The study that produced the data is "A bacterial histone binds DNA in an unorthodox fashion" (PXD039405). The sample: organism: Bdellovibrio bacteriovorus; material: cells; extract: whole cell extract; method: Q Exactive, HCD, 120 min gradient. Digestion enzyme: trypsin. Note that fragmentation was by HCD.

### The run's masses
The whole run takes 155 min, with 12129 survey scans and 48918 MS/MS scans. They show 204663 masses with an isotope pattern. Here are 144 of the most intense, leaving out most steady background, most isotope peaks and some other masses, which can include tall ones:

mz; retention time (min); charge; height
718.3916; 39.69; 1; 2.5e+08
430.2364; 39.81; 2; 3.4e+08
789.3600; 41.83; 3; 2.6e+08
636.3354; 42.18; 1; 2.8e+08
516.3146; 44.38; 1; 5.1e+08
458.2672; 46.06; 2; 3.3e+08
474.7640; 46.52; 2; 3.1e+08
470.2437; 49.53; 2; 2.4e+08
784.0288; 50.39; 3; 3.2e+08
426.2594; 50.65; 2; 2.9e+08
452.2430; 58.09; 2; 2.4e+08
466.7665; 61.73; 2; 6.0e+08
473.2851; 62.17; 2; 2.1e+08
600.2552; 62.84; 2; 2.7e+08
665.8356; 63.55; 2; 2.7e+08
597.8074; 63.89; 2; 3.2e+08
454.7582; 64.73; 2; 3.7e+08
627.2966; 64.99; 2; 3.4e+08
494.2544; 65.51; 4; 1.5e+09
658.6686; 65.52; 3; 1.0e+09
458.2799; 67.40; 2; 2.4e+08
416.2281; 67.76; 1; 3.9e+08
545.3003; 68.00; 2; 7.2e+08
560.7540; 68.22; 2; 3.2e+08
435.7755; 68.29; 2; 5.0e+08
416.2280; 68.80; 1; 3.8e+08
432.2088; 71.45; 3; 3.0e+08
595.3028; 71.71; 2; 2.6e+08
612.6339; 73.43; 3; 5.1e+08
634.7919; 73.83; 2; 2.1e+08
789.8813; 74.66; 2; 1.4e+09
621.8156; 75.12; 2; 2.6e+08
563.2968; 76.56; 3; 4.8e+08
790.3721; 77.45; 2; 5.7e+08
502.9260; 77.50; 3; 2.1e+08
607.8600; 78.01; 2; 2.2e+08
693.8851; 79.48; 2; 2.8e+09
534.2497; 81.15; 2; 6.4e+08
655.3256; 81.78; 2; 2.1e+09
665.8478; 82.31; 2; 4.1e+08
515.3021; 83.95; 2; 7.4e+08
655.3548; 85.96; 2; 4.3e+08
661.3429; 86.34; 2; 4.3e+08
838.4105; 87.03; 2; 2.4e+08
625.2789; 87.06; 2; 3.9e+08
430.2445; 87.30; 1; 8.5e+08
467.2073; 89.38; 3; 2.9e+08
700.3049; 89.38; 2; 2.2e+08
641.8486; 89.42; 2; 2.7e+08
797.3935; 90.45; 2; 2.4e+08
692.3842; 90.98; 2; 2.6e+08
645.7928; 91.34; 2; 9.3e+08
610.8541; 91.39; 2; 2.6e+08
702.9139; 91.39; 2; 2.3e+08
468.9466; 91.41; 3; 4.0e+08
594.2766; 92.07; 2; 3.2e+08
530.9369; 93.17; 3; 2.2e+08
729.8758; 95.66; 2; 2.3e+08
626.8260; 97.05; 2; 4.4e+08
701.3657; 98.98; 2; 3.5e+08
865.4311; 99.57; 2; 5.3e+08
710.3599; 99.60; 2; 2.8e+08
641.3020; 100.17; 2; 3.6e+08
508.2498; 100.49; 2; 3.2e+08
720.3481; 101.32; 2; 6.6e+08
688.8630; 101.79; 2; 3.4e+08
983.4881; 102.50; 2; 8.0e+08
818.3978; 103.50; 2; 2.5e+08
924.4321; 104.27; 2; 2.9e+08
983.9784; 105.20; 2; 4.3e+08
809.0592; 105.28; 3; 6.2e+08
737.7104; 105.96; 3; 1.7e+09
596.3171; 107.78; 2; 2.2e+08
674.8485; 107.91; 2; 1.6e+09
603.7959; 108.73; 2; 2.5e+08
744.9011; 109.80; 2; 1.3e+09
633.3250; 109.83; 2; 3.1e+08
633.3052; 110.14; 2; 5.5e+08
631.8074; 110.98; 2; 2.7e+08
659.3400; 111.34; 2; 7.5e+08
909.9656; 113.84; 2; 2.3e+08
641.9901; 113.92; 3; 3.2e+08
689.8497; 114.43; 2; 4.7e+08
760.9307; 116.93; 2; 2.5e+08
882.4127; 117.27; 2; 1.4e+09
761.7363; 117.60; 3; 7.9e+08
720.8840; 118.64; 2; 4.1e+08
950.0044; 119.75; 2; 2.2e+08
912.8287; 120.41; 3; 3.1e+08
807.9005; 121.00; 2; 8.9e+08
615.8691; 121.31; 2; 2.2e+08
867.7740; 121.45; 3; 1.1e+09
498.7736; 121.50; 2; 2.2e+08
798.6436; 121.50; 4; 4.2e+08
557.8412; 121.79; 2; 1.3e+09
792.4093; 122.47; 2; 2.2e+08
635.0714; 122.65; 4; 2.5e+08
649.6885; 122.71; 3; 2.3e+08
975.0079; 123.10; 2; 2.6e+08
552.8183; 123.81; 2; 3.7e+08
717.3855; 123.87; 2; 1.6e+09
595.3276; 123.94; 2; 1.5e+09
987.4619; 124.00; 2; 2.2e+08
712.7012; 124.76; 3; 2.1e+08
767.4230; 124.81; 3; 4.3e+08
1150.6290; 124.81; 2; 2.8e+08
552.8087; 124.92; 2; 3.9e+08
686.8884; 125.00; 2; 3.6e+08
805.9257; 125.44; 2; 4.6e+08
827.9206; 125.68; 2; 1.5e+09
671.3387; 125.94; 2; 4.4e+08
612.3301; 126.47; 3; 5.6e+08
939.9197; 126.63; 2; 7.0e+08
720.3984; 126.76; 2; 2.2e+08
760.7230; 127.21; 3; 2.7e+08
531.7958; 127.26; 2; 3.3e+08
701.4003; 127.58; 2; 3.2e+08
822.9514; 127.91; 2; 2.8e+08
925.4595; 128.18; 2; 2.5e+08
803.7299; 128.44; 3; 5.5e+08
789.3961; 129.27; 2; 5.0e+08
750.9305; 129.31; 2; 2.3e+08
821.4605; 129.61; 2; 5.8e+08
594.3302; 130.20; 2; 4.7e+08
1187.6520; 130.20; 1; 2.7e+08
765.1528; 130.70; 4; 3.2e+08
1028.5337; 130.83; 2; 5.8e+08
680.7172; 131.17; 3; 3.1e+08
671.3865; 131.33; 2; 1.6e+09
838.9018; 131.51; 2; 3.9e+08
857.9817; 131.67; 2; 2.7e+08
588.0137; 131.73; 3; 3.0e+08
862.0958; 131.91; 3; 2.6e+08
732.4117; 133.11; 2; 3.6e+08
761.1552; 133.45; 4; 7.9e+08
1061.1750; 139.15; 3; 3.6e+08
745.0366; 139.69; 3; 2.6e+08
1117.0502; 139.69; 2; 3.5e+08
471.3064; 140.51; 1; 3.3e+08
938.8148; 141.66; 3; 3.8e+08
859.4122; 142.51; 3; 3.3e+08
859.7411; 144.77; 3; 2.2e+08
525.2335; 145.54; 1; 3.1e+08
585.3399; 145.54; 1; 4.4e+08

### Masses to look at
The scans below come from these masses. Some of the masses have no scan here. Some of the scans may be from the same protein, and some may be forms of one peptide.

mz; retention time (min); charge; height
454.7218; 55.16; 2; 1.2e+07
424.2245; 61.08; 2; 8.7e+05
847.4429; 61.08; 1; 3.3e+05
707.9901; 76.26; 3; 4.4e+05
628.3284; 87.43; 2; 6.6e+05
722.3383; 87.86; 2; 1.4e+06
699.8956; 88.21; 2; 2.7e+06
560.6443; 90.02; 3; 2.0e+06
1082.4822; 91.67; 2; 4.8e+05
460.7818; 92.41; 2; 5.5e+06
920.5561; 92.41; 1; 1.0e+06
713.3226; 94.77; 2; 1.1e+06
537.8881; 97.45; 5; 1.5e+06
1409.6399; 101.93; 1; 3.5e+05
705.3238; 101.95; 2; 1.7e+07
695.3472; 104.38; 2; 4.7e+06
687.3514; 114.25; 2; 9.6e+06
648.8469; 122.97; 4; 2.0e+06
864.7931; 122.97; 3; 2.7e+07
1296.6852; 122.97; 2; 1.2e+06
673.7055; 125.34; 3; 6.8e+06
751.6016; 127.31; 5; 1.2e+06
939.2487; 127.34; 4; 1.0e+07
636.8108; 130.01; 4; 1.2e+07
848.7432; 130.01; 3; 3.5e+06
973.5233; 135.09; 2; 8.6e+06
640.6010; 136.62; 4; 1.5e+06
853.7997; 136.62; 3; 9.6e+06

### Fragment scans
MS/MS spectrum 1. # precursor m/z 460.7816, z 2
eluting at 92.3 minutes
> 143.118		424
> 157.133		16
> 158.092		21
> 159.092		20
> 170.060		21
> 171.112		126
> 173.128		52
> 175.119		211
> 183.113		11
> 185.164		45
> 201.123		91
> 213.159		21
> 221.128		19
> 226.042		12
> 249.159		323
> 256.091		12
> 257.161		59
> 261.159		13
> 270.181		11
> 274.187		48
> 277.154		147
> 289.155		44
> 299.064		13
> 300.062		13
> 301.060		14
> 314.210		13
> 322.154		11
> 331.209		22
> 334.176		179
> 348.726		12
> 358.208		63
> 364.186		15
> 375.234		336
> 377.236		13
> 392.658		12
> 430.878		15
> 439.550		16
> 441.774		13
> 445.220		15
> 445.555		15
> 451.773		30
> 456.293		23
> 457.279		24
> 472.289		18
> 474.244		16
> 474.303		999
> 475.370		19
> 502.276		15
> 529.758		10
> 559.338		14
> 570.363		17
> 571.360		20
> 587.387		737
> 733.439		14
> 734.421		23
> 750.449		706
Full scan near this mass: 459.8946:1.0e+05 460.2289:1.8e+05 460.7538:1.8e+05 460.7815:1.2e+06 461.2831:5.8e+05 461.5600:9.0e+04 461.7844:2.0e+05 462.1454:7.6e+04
Explained peaks:
175.119  y_1
274.187  y_2
375.234  y_3
474.303  y_4
587.387  y_5
750.449  y_6
171.112  b_2
334.176  b_3
158.092  y_1-NH3
257.161  y_2-NH3
358.208  y_3-NH3
456.293  y_4-H2O
457.279  y_4-NH3
570.363  y_5-NH3
143.118  a_2
451.773  parent-H2O²⁺
173.128  VT-CO internal
183.113  VT-H2O internal
185.164  LV-CO internal
201.123  VT internal
213.159  LV internal
249.159  LY-CO internal
277.154  LY internal
Assignment: GLYLVTVR (99%)

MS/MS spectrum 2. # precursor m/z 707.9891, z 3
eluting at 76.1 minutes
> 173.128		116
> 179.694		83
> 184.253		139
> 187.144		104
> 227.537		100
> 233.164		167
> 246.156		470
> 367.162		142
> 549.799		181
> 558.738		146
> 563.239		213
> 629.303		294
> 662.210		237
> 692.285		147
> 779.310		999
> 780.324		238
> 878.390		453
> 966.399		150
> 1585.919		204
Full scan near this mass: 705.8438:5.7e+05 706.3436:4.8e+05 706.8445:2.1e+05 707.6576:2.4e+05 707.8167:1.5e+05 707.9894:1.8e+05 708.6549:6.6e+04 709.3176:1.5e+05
Explained peaks:
246.156  y_2
563.239  y_5
692.285  y_6
779.310  y_7
878.390  y_8
629.303  b_6
367.162  PPGD internal
Assignment: VFTHGSPPGDFTVSESDDAR at M+1 (90%)

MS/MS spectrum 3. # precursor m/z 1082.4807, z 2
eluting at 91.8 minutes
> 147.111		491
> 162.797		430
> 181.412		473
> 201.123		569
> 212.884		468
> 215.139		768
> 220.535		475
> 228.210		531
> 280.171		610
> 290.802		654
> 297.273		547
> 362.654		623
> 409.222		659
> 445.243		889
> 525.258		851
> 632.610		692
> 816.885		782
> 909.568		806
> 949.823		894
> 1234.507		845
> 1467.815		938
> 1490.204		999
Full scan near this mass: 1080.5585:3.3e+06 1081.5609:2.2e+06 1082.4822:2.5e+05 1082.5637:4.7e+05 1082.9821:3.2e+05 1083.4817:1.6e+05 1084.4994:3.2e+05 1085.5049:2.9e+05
Explained peaks: no assignments
Assignment: unassigned

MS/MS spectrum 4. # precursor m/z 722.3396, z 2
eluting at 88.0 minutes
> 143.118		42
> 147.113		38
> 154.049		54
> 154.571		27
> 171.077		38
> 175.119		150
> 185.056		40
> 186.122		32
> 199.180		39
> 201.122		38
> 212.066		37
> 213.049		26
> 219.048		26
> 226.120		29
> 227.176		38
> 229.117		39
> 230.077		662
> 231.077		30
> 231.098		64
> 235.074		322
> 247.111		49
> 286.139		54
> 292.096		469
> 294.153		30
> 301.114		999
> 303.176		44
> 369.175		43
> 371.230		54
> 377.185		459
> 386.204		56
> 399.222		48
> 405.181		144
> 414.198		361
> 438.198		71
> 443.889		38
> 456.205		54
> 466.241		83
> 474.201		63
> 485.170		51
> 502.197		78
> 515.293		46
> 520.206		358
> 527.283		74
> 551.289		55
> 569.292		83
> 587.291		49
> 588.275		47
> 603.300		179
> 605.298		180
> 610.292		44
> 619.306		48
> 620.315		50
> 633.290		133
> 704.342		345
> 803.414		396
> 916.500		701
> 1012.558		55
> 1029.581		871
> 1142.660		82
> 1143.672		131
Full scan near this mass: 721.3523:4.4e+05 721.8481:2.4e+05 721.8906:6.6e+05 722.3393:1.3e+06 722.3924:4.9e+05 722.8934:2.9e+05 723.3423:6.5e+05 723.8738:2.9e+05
Explained peaks: no assignments
Assignment: no peptide assigned
Several fragments fit a peptide of similar m/z: DNAIILVTHYQR, 2+, precursor 721.89. Ions: y_1 175.119, b_2 230.077, b_3 301.114, y_2 303.176, b_4 414.198, y_3 466.241, b_5 527.283, y_4 603.300, y_5 704.342, y_6 803.414, y_7 916.500, y_8 1029.581, y_9 1142.660

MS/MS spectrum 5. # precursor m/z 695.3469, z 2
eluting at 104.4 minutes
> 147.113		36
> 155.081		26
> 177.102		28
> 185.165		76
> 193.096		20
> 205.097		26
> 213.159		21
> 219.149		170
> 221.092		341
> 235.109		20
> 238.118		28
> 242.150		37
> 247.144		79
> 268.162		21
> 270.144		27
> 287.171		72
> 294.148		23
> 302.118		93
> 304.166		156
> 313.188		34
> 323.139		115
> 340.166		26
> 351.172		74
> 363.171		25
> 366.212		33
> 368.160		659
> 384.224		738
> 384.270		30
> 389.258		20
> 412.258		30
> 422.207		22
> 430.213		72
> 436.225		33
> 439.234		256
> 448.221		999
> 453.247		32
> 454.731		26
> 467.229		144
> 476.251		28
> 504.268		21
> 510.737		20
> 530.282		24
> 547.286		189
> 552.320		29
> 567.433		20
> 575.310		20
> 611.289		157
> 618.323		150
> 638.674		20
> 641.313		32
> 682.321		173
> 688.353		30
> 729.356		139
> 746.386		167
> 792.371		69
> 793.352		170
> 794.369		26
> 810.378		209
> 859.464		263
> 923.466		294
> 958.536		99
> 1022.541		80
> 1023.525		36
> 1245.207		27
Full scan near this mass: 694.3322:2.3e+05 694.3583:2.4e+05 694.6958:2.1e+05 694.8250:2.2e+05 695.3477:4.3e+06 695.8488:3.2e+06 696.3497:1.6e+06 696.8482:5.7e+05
Explained peaks:
147.113  y_1
294.148  y_2
351.172  y_3
448.221  y_4
611.289  y_5
682.321  y_6
810.378  y_7
923.466  y_8
1022.541  y_9
221.092  b_2
368.160  b_3
467.229  b_4
287.171  y_3-CH4SO
384.224  y_4-CH4SO
430.213  y_4-H2O
547.286  y_5-CH4SO
618.323  y_6-CH4SO
746.386  y_7-CH4SO
793.352  y_7-NH3
859.464  y_8-CH4SO
958.536  y_9-CH4SO
193.096  a_2
340.166  a_3
439.234  a_4
155.081  PG internal
177.102  GF-CO internal
185.165  VI-CO internal
205.097  GF internal
213.159  VI internal
219.149  FV-CO internal
235.109  AY internal
242.150  IQ internal
247.144  FV internal
302.118  PGM(ox) internal
304.166  GFV internal
313.188  IQA internal
412.258  VIQA internal
476.251  IQAY internal
Assignment: YGFVIQAYPGM(ox)K (99%)

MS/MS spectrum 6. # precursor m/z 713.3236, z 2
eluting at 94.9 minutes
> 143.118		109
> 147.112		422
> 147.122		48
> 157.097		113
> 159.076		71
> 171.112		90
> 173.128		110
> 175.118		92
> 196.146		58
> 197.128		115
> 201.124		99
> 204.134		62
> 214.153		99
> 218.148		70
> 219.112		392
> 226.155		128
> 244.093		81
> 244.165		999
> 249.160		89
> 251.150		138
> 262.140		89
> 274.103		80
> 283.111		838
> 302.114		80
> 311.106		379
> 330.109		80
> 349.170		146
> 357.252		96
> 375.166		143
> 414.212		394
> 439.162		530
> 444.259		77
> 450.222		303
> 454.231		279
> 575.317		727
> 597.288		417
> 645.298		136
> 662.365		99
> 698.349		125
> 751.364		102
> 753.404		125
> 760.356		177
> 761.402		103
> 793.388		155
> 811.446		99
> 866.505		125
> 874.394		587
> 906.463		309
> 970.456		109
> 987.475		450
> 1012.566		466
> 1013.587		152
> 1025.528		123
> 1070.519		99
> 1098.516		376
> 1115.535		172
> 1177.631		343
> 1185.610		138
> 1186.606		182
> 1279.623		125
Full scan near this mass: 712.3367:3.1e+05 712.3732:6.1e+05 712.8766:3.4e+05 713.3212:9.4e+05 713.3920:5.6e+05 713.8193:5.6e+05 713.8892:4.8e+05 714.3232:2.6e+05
Explained peaks:
147.112  y_1
262.140  y_2
349.170  y_3
450.222  y_4
597.288  y_5
760.356  y_6
874.394  y_7
987.475  y_8
1115.535  y_9
311.106  b_2
439.162  b_3
970.456  y_8-NH3
1098.516  y_9-NH3
375.166  b_3-CH4SO
283.111  a_2
Assignment: M(ox)YQINYFTSDK (99%)

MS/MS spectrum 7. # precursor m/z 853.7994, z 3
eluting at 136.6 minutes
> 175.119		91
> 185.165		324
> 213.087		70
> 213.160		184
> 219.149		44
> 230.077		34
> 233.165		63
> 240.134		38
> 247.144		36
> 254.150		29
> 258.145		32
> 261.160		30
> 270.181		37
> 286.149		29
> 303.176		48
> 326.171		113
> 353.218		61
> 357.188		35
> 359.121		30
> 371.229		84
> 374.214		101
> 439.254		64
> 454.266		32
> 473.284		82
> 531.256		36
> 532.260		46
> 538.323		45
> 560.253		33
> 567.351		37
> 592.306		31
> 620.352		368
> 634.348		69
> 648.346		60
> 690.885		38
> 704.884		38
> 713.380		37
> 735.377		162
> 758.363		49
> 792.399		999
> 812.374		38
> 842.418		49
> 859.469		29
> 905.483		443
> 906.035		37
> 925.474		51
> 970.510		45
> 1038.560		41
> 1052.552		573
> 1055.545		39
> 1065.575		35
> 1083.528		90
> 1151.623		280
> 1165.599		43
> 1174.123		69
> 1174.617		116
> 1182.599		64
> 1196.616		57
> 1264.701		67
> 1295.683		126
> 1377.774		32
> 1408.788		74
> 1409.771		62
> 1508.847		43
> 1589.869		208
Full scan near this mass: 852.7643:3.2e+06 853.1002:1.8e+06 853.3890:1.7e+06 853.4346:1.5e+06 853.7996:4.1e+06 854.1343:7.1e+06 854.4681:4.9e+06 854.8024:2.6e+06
Explained peaks:
175.119  y_1
303.176  y_2
374.214  y_3
473.284  y_4
620.352  y_5
735.377  y_6
792.399  y_7
905.483  y_8
1052.552  y_9
1151.623  y_10
1264.701  y_11
1377.774  y_12
1589.869  y_14
1174.123  y_21²⁺
213.160  b_2
270.181  b_3
371.229  b_4
713.380  b_7
842.418  b_8
970.510  b_9
1182.599  b_11
1295.683  b_12
648.346  b_12²⁺
704.884  b_13²⁺
286.149  y_2-NH3
357.188  y_3-NH3
1165.599  y_21-NH3²⁺
353.218  b_4-H2O
185.165  a_2
213.087  PD internal
219.149  VF-CO internal
230.077  ND internal
233.165  FL-CO internal
240.134  EK-H2O internal
247.144  VF internal
258.145  EK internal
261.160  FL internal
326.171  PDI internal
359.121  NDE internal
439.254  PDII internal
454.266  KPDI internal
538.323  PDIIV internal
1174.617  y_21²⁺ 13C
Assignment: IVGTLNDEKPDIIVFLGDFVAQR (99%)

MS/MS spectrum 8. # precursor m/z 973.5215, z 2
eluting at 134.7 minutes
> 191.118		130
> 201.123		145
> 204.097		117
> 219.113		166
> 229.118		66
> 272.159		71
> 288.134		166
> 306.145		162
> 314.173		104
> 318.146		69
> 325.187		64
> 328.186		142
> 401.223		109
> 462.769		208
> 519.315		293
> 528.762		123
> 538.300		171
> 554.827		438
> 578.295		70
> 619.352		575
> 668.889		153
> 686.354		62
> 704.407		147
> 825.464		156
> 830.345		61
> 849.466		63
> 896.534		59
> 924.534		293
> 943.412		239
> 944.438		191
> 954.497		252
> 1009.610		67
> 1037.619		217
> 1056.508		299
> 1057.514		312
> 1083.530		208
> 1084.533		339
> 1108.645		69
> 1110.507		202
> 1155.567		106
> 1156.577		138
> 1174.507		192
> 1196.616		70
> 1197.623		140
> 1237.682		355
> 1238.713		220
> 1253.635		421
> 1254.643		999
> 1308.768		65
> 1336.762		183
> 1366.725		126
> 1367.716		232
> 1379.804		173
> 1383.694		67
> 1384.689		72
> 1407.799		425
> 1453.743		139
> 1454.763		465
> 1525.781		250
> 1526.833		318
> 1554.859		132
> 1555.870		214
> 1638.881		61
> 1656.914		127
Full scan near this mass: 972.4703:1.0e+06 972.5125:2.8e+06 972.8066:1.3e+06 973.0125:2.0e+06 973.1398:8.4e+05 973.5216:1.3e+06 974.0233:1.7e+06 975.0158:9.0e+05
Explained peaks:
204.097  y_2
825.464  b_7
924.534  b_8
1037.619  b_9
519.315  b_9²⁺
1108.645  b_10
554.827  b_10²⁺
1237.682  b_11
619.352  b_11²⁺
1336.762  b_12
668.889  b_12²⁺
1407.799  b_13
704.407  b_13²⁺
1554.859  b_14
1525.781  y_15-H2O
1638.881  b_15-NH3
896.534  a_8
1308.768  a_12
1379.804  a_13
314.173  IAE internal
328.186  EVV internal
1555.870  b_14 13C
Assignment: FRVPPEVVIAEVAFTSAN (99%)

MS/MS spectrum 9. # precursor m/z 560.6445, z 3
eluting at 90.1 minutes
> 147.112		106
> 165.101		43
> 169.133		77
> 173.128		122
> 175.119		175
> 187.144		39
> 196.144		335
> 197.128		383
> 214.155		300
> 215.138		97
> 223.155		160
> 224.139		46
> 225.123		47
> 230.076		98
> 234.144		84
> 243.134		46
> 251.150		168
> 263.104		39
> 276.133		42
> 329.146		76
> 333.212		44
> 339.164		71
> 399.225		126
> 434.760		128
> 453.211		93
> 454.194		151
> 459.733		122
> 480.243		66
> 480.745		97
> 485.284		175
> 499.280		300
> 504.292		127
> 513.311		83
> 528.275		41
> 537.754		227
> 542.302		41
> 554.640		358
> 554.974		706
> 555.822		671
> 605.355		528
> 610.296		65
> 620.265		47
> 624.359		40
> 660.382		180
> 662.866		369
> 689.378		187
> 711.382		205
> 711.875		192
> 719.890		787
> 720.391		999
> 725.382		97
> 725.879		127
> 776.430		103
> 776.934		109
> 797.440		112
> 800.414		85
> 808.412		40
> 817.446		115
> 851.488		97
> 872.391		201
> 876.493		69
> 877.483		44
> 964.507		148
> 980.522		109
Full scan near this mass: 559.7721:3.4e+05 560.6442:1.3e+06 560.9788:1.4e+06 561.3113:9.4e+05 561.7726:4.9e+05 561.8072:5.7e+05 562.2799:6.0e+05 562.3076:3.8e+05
Explained peaks:
175.119  y_1
485.284  y_4
434.760  y_7²⁺
499.280  y_8²⁺
555.822  y_9²⁺
605.355  y_10²⁺
662.866  y_11²⁺
719.890  y_12²⁺
776.430  y_13²⁺
624.359  y_5-NH3
851.488  y_7-NH3
980.522  y_8-NH3
711.382  y_12-NH3²⁺
224.139  b_2-H2O
225.123  b_2-NH3
339.164  b_3-NH3
453.211  b_4-H2O
454.194  b_4-NH3
214.155  a_2
554.640  parent-H2O³⁺
554.974  parent-NH3³⁺
215.138  IE-CO internal
230.076  ND internal
243.134  IE internal
329.146  NDV internal
720.391  y_12²⁺ 13C
776.934  y_13²⁺ 13C
Assignment: QINDVIENIRPNVR (99%)
Probable second peptide in the scan: GVFQNLESVK, 2+, precursor 560.80. Ions: y_1 147.112, y_3 333.212, y_6 689.378, y_7 817.446, y_8 964.507

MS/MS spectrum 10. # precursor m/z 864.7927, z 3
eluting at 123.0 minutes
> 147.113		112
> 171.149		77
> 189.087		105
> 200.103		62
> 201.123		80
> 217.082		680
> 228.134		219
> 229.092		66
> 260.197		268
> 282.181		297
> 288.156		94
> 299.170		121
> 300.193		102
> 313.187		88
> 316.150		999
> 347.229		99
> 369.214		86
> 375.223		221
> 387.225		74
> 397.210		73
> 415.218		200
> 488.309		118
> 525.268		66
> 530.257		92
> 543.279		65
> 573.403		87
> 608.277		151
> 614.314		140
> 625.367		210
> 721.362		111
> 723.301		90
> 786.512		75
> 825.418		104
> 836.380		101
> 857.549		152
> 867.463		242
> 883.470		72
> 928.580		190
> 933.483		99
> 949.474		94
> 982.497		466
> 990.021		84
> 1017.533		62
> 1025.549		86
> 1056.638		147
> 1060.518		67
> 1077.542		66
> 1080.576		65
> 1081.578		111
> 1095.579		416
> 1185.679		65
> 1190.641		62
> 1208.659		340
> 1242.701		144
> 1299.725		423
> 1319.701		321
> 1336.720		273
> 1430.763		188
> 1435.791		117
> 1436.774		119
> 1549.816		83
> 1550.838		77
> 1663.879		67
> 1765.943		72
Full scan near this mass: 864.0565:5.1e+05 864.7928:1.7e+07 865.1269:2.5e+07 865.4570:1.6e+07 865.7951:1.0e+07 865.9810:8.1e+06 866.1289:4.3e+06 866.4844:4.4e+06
Explained peaks:
147.113  y_1
260.197  y_2
375.223  y_3
488.309  y_4
625.367  y_5
313.187  y_5²⁺
867.463  y_7
982.497  y_8
1095.579  y_9
1208.659  y_10
1336.720  y_11
1435.791  y_12
1663.879  y_14
933.483  y_16²⁺
1025.549  y_18²⁺
217.082  b_2
316.150  b_3
415.218  b_4
543.279  b_5
614.314  b_6
1190.641  y_10-H2O
1319.701  y_11-NH3
1080.576  y_19-H2O²⁺
397.210  b_4-H2O
525.268  b_5-H2O
189.087  a_2
288.156  a_3
387.225  a_4
200.103  QA internal
228.134  VQ internal
229.092  NN internal
299.170  VQA internal
Assignment: TDVVQALTTNNVQLIDNQHIDLK (99%)

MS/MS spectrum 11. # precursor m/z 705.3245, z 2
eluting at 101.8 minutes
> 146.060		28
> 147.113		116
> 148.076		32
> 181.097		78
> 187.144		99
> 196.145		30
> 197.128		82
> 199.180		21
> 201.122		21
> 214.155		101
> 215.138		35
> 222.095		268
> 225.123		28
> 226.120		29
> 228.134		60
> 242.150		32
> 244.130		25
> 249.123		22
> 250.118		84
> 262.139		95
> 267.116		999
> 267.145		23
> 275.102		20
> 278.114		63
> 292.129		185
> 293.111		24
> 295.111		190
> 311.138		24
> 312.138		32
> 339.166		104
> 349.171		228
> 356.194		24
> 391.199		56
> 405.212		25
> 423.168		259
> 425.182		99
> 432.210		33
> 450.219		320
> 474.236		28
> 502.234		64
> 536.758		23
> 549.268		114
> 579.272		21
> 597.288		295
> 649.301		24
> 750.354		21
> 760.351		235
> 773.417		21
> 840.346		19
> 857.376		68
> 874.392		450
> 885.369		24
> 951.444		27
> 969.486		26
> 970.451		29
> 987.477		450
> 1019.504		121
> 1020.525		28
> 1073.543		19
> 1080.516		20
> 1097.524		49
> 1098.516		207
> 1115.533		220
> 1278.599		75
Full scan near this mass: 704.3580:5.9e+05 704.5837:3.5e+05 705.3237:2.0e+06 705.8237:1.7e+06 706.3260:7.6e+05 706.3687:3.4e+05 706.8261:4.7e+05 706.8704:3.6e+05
Relative to scan 6, the neutral mass is about 16.00 Da lighter. The peaks in common include scan 6's y_2, y_3, y_4, y_5, y_6, y_7, y_8 and y_9. Shifted by that mass: that scan's b_2 to 295.111, b_3 to 423.168.
Explained peaks:
147.113  y_1
262.139  y_2
349.171  y_3
450.219  y_4
597.288  y_5
760.351  y_6
874.392  y_7
987.477  y_8
1115.533  y_9
1278.599  y_10
295.111  b_2
423.168  b_3
244.130  y_2-H2O
432.210  y_4-H2O
579.272  y_5-H2O
970.451  y_8-NH3
1097.524  y_9-H2O
1098.516  y_9-NH3
549.268  y_9-H2O²⁺
267.116  a_2
214.155  QI-CO internal
228.134  IN internal
242.150  QI internal
249.123  FT internal
250.118  NY-CO internal
278.114  NY internal
292.129  YQ internal
311.138  YF internal
356.194  QIN internal
391.199  INY internal
405.212  YQI internal
425.182  NYF internal
Assignment: MYQINYFTSDK (99%)

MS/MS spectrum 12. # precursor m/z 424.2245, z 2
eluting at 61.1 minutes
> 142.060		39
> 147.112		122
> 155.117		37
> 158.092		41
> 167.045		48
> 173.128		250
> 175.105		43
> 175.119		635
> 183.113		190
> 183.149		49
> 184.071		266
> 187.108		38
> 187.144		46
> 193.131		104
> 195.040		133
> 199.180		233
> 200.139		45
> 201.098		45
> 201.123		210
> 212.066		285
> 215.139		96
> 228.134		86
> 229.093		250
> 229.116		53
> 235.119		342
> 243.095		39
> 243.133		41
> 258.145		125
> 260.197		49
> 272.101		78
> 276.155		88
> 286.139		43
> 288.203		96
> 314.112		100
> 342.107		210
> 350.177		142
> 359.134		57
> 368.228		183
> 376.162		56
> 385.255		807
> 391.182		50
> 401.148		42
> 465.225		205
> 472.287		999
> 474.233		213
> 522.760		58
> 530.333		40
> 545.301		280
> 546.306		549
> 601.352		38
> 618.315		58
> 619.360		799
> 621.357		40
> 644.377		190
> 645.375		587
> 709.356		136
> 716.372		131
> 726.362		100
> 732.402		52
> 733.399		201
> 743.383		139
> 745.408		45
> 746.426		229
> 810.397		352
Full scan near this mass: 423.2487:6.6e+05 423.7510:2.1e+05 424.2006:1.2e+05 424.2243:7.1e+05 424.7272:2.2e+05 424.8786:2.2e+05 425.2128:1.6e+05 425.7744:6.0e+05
Explained peaks:
175.119  y_1
288.203  y_2
385.255  y_3
472.287  y_4
619.360  y_5
733.399  y_6
229.093  b_2
376.162  b_3
158.092  y_1-NH3
368.228  y_3-NH3
228.134  y_4-NH3²⁺
716.372  y_6-NH3
212.066  b_2-NH3
359.134  b_3-NH3
201.098  a_2
Assignment: NNFSPLR (99%)

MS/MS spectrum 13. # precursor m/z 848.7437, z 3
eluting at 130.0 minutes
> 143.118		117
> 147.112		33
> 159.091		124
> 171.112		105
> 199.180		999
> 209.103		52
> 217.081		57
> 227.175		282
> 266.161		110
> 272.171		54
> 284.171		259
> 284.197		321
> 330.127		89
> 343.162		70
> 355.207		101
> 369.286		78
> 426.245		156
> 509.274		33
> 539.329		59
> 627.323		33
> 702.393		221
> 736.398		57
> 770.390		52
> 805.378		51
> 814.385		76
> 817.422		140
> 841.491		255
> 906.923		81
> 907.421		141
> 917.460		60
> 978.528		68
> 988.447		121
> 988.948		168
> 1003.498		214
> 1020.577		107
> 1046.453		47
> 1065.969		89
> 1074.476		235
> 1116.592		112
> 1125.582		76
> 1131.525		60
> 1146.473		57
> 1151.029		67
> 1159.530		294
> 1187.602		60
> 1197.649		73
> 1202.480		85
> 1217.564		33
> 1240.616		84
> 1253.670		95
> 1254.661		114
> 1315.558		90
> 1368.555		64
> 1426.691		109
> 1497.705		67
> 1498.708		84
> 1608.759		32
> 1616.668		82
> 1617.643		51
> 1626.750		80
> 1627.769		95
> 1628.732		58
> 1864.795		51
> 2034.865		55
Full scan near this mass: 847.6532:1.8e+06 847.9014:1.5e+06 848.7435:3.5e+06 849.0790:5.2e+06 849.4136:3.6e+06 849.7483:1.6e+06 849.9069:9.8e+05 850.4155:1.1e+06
Explained peaks:
147.112  y_1
284.171  y_2
355.207  y_3
426.245  y_4
539.329  y_5
702.393  y_6
817.422  y_7
1003.498  y_8
1116.592  y_9
627.323  y_10²⁺
1497.705  y_12
1626.750  y_13
906.923  y_14²⁺
988.447  y_15²⁺
1074.476  y_17²⁺
1159.530  y_19²⁺
227.175  b_2
284.197  b_3
266.161  y_2-H2O
1608.759  y_13-H2O
1065.969  y_17-NH3²⁺
199.180  a_2
143.118  IG-CO internal
171.112  IG internal
209.103  AH internal
343.162  GLGD internal
159.091  imm. W
907.421  y_14²⁺ 13C
988.948  y_15²⁺ 13C
1498.708  y_12 13C
Assignment: LIGLGDYWEDEHLWDYIAAHK (99%)

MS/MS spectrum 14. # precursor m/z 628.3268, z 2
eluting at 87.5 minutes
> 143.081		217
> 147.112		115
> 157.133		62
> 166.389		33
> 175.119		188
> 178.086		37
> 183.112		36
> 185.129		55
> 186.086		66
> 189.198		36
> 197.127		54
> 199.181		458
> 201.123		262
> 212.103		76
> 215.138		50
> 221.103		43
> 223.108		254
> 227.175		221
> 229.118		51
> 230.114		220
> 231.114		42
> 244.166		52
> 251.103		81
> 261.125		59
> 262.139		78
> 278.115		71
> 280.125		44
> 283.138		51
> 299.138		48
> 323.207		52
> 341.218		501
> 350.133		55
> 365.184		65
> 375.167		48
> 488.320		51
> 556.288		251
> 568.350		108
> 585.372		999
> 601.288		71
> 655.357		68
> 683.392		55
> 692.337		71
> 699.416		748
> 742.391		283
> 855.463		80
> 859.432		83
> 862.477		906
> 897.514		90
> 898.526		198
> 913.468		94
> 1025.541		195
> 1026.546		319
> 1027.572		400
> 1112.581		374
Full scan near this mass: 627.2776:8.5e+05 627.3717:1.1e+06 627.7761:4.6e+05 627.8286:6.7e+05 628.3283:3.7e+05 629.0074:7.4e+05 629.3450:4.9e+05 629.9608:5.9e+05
Explained peaks:
175.119  y_1
488.320  y_4
585.372  y_5
699.416  y_6
862.477  y_7
1025.541  y_8
1112.581  y_9
143.081  b_2
230.114  b_3
568.350  y_5-NH3
212.103  b_3-H2O
375.167  b_4-H2O
183.112  SL-H2O internal
199.181  LL-CO internal
201.123  SL internal
223.108  SY-CO internal
227.175  LL internal
251.103  SY internal
278.115  YN internal
299.138  NPS internal
1026.546  y_8 13C
Assignment: AASYYNPSLLR at M+1 (99%)

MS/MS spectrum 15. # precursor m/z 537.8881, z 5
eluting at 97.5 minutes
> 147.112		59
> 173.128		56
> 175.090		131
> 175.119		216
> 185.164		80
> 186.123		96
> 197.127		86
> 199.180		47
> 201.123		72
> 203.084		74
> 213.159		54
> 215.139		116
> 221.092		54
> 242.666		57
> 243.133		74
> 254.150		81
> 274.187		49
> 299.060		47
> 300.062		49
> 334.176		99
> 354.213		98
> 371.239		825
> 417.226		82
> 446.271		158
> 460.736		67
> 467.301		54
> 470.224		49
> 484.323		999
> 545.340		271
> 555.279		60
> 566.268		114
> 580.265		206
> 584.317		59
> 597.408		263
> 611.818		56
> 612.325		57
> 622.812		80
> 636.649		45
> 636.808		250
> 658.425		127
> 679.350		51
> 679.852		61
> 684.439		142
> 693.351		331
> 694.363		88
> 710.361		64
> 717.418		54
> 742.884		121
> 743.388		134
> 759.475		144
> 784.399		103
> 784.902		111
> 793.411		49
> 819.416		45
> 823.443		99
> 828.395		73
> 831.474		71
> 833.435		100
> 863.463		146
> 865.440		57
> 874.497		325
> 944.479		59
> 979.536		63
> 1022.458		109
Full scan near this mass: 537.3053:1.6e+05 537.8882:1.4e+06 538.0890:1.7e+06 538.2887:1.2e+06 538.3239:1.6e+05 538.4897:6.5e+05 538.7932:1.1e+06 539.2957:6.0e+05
Explained peaks:
175.119  y_1
274.187  y_2
371.239  y_3
186.123  y_3²⁺
484.323  y_4
242.666  y_4²⁺
597.408  y_5
684.439  y_6
221.092  b_2
334.176  b_3
584.317  b_5
828.395  b_7
580.265  b_10²⁺
636.808  b_11²⁺
693.351  b_12²⁺
742.884  b_13²⁺
793.411  b_14²⁺
865.440  b_16²⁺
944.479  b_18²⁺
354.213  y_3-NH3
467.301  y_4-NH3
203.084  b_2-H2O
784.399  b_14-H2O²⁺
173.128  VT-CO internal
185.164  LV-CO internal
197.127  PV internal
201.123  VT internal
213.159  LV internal
743.388  b_13²⁺ 13C
784.902  b_14-H2O²⁺ 13C
Assignment: YGLIHEDGHHLLVTSGTGNSILPVR (99%)

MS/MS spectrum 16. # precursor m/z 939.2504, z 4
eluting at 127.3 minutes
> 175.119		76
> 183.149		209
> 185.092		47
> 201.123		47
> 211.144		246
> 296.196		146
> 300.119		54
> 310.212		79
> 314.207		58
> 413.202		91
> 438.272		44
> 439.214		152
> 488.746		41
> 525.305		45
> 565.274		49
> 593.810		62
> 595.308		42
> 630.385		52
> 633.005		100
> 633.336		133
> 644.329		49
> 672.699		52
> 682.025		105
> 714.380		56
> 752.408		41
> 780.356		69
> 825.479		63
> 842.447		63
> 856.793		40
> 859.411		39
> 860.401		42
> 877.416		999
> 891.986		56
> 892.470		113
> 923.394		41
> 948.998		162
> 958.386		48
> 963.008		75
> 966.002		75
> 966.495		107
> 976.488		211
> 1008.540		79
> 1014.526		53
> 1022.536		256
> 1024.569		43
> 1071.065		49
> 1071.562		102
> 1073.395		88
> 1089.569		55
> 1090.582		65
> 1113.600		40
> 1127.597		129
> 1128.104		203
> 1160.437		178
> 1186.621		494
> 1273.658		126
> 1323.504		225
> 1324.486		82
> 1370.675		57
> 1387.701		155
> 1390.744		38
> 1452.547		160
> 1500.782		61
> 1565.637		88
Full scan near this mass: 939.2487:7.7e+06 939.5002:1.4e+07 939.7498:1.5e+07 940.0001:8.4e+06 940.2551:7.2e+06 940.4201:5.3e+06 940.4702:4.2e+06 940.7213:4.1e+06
Explained peaks:
175.119  y_1
565.274  y_4
780.356  y_6
877.416  y_7
439.214  y_7²⁺
976.488  y_8
488.746  y_8²⁺
1089.569  y_9
1186.621  y_10
593.810  y_10²⁺
1273.658  y_11
1387.701  y_12
1500.782  y_13
211.144  b_2
413.202  b_4
825.479  b_8
842.447  b_17²⁺
891.986  b_18²⁺
948.998  b_19²⁺
633.005  b_19³⁺
1022.536  b_20²⁺
682.025  b_20³⁺
1071.065  b_21²⁺
714.380  b_21³⁺
1127.597  b_22²⁺
856.793  b_25³⁺
859.411  y_7-H2O
860.401  y_7-NH3
1071.562  y_9-H2O
1370.675  y_12-NH3
595.308  b_6-H2O
183.149  a_2
185.092  PS internal
201.123  IS internal
296.196  ISL-H2O internal
300.119  PSD internal
310.212  PIV internal
314.207  ISL internal
438.272  PIIN internal
525.305  PIINS internal
633.336  b_19³⁺ 13C
1090.582  y_9 13C
1128.104  b_22²⁺ 13C
Assignment: IPSDISLVLAGHTHGGQVNFPIINSPIVPSQFQDR (99%)

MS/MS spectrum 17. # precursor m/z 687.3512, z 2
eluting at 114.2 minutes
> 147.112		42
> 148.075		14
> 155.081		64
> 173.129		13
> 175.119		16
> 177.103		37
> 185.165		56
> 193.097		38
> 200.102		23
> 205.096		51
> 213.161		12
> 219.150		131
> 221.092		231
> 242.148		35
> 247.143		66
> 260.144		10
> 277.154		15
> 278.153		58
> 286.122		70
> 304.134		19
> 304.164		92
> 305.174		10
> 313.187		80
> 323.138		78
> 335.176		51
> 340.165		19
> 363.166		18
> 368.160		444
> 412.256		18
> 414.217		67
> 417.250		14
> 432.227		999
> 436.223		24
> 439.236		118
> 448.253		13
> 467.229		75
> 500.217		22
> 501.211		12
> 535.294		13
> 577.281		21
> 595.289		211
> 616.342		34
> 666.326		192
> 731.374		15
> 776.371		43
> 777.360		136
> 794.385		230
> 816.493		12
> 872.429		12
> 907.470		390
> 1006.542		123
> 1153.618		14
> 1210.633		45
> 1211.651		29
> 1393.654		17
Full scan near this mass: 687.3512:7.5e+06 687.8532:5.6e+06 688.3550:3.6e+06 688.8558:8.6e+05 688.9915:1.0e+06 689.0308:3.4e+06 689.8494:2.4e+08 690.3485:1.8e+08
Compared with scan 5, this peptide measures about 15.99 Da lighter. Shared peaks include that scan's b_2, b_3, b_4 and y_1. Moved by the same mass: scan 5's y_2 to 278.153, y_3 to 335.176, y_4 to 432.227, y_5 to 595.289, y_6 to 666.326.
Explained peaks:
147.112  y_1
278.153  y_2
335.176  y_3
432.227  y_4
595.289  y_5
666.326  y_6
794.385  y_7
907.470  y_8
1006.542  y_9
1153.618  y_10
1210.633  y_11
221.092  b_2
368.160  b_3
467.229  b_4
260.144  y_2-H2O
414.217  y_4-H2O
777.360  y_7-NH3
193.097  a_2
340.165  a_3
439.236  a_4
155.081  PG internal
177.103  GF-CO internal
185.165  VI-CO internal
200.102  QA internal
205.096  GF internal
213.161  VI internal
219.150  FV-CO internal
242.148  IQ internal
247.143  FV internal
286.122  PGM internal
304.164  GFV internal
313.187  IQA internal
363.166  QAY internal
412.256  VIQA internal
417.250  GFVI internal
Assignment: YGFVIQAYPGMK (99%)

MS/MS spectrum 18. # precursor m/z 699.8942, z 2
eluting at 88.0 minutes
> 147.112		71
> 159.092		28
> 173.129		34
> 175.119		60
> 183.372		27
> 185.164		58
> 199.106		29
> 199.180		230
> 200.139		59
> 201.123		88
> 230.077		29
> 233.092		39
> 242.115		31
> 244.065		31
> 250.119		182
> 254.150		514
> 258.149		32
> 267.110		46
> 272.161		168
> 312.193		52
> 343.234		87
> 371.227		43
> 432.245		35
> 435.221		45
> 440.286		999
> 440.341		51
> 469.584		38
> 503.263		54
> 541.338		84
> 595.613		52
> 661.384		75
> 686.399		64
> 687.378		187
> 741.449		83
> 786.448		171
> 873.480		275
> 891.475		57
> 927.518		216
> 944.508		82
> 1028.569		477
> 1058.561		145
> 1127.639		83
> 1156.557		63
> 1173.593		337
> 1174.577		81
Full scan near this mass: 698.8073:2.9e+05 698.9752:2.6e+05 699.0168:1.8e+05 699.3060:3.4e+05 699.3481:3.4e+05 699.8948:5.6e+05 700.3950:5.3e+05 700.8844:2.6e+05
Explained peaks:
147.112  y_1
343.234  y_3
440.286  y_4
541.338  y_5
741.449  y_7
927.518  y_9
1028.569  y_10
1127.639  y_11
272.161  b_3
371.227  b_4
254.150  b_3-H2O
173.129  SI-CO internal
199.106  TP internal
201.123  SI internal
312.193  LTP internal
Assignment: ASIVTGESLTPPVK (99%)

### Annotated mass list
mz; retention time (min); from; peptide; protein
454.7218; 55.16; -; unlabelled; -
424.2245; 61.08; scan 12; NNFSPLR; Phosphoesterase (Q6MHN7)
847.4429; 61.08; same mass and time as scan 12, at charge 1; NNFSPLR; Phosphoesterase (Q6MHN7)
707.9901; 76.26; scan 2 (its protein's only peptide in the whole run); VFTHGSPPGDFTVSESDDAR at M+1; Uncharacterized protein (Q6MHI8) (rests on one peptide)
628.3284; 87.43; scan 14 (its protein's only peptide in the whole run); AASYYNPSLLR at M+1; Uncharacterized protein (Q6MHI8) (rests on one peptide)
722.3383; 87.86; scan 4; unlabelled; -
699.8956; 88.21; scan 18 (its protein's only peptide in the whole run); ASIVTGESLTPPVK; Uncharacterized protein (Q6MGT3) (rests on one peptide)
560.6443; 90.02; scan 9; QINDVIENIRPNVR; Prepilin-type N-terminal cleavage/methylation domain-containing protein (Q6MJP5)
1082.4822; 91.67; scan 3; unlabelled; -
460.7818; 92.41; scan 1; GLYLVTVR; Prepilin-type N-terminal cleavage/methylation domain-containing protein (Q6MJP5)
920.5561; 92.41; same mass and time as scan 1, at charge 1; GLYLVTVR; Prepilin-type N-terminal cleavage/methylation domain-containing protein (Q6MJP5)
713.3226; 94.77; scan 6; M(ox)YQINYFTSDK; Prepilin-type N-terminal cleavage/methylation domain-containing protein (Q6MJP5)
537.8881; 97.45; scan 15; YGLIHEDGHHLLVTSGTGNSILPVR; Phosphoesterase (Q6MHN7)
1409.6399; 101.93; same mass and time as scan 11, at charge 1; MYQINYFTSDK; Prepilin-type N-terminal cleavage/methylation domain-containing protein (Q6MJP5)
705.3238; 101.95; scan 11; MYQINYFTSDK; Prepilin-type N-terminal cleavage/methylation domain-containing protein (Q6MJP5)
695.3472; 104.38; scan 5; YGFVIQAYPGM(ox)K; Prepilin-type N-terminal cleavage/methylation domain-containing protein (Q6MJP5)
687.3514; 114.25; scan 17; YGFVIQAYPGMK; Prepilin-type N-terminal cleavage/methylation domain-containing protein (Q6MJP5)
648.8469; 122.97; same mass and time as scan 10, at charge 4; TDVVQALTTNNVQLIDNQHIDLK; Phosphoesterase (Q6MHN7)
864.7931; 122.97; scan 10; TDVVQALTTNNVQLIDNQHIDLK; Phosphoesterase (Q6MHN7)
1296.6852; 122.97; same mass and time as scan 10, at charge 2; TDVVQALTTNNVQLIDNQHIDLK; Phosphoesterase (Q6MHN7)
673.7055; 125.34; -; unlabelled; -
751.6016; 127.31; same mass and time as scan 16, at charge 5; IPSDISLVLAGHTHGGQVNFPIINSPIVPSQFQDR; Phosphoesterase (Q6MHN7)
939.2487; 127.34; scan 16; IPSDISLVLAGHTHGGQVNFPIINSPIVPSQFQDR; Phosphoesterase (Q6MHN7)
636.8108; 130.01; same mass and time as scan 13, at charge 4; LIGLGDYWEDEHLWDYIAAHK; Phosphoesterase (Q6MHN7)
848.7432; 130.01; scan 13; LIGLGDYWEDEHLWDYIAAHK; Phosphoesterase (Q6MHN7)
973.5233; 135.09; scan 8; FRVPPEVVIAEVAFTSAN; Phosphoesterase (Q6MHN7)
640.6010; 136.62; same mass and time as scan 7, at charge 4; IVGTLNDEKPDIIVFLGDFVAQR; Phosphoesterase (Q6MHN7)
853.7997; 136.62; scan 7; IVGTLNDEKPDIIVFLGDFVAQR; Phosphoesterase (Q6MHN7)

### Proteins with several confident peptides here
- Scans 1, 5, 6, 9, 11 and 17: 4 peptides of Prepilin-type N-terminal cleavage/methylation domain-containing protein (Bd2725, Q6MJP5). These scans cover residues 53-77 and 110-129 of its 162 residues.
- Scans 2 and 14: 2 peptides of Uncharacterized protein (Bd3554, Q6MHI8). These scans cover residues 43-53 and 223-242 of its 361 residues.
- Scans 7, 8, 10, 12, 13, 15 and 16: 7 peptides of Phosphoesterase (Bd3503, Q6MHN7). These scans cover residues 45-51, 73-95, 130-152, 160-180, 199-233 and 236-278 of its 278 residues.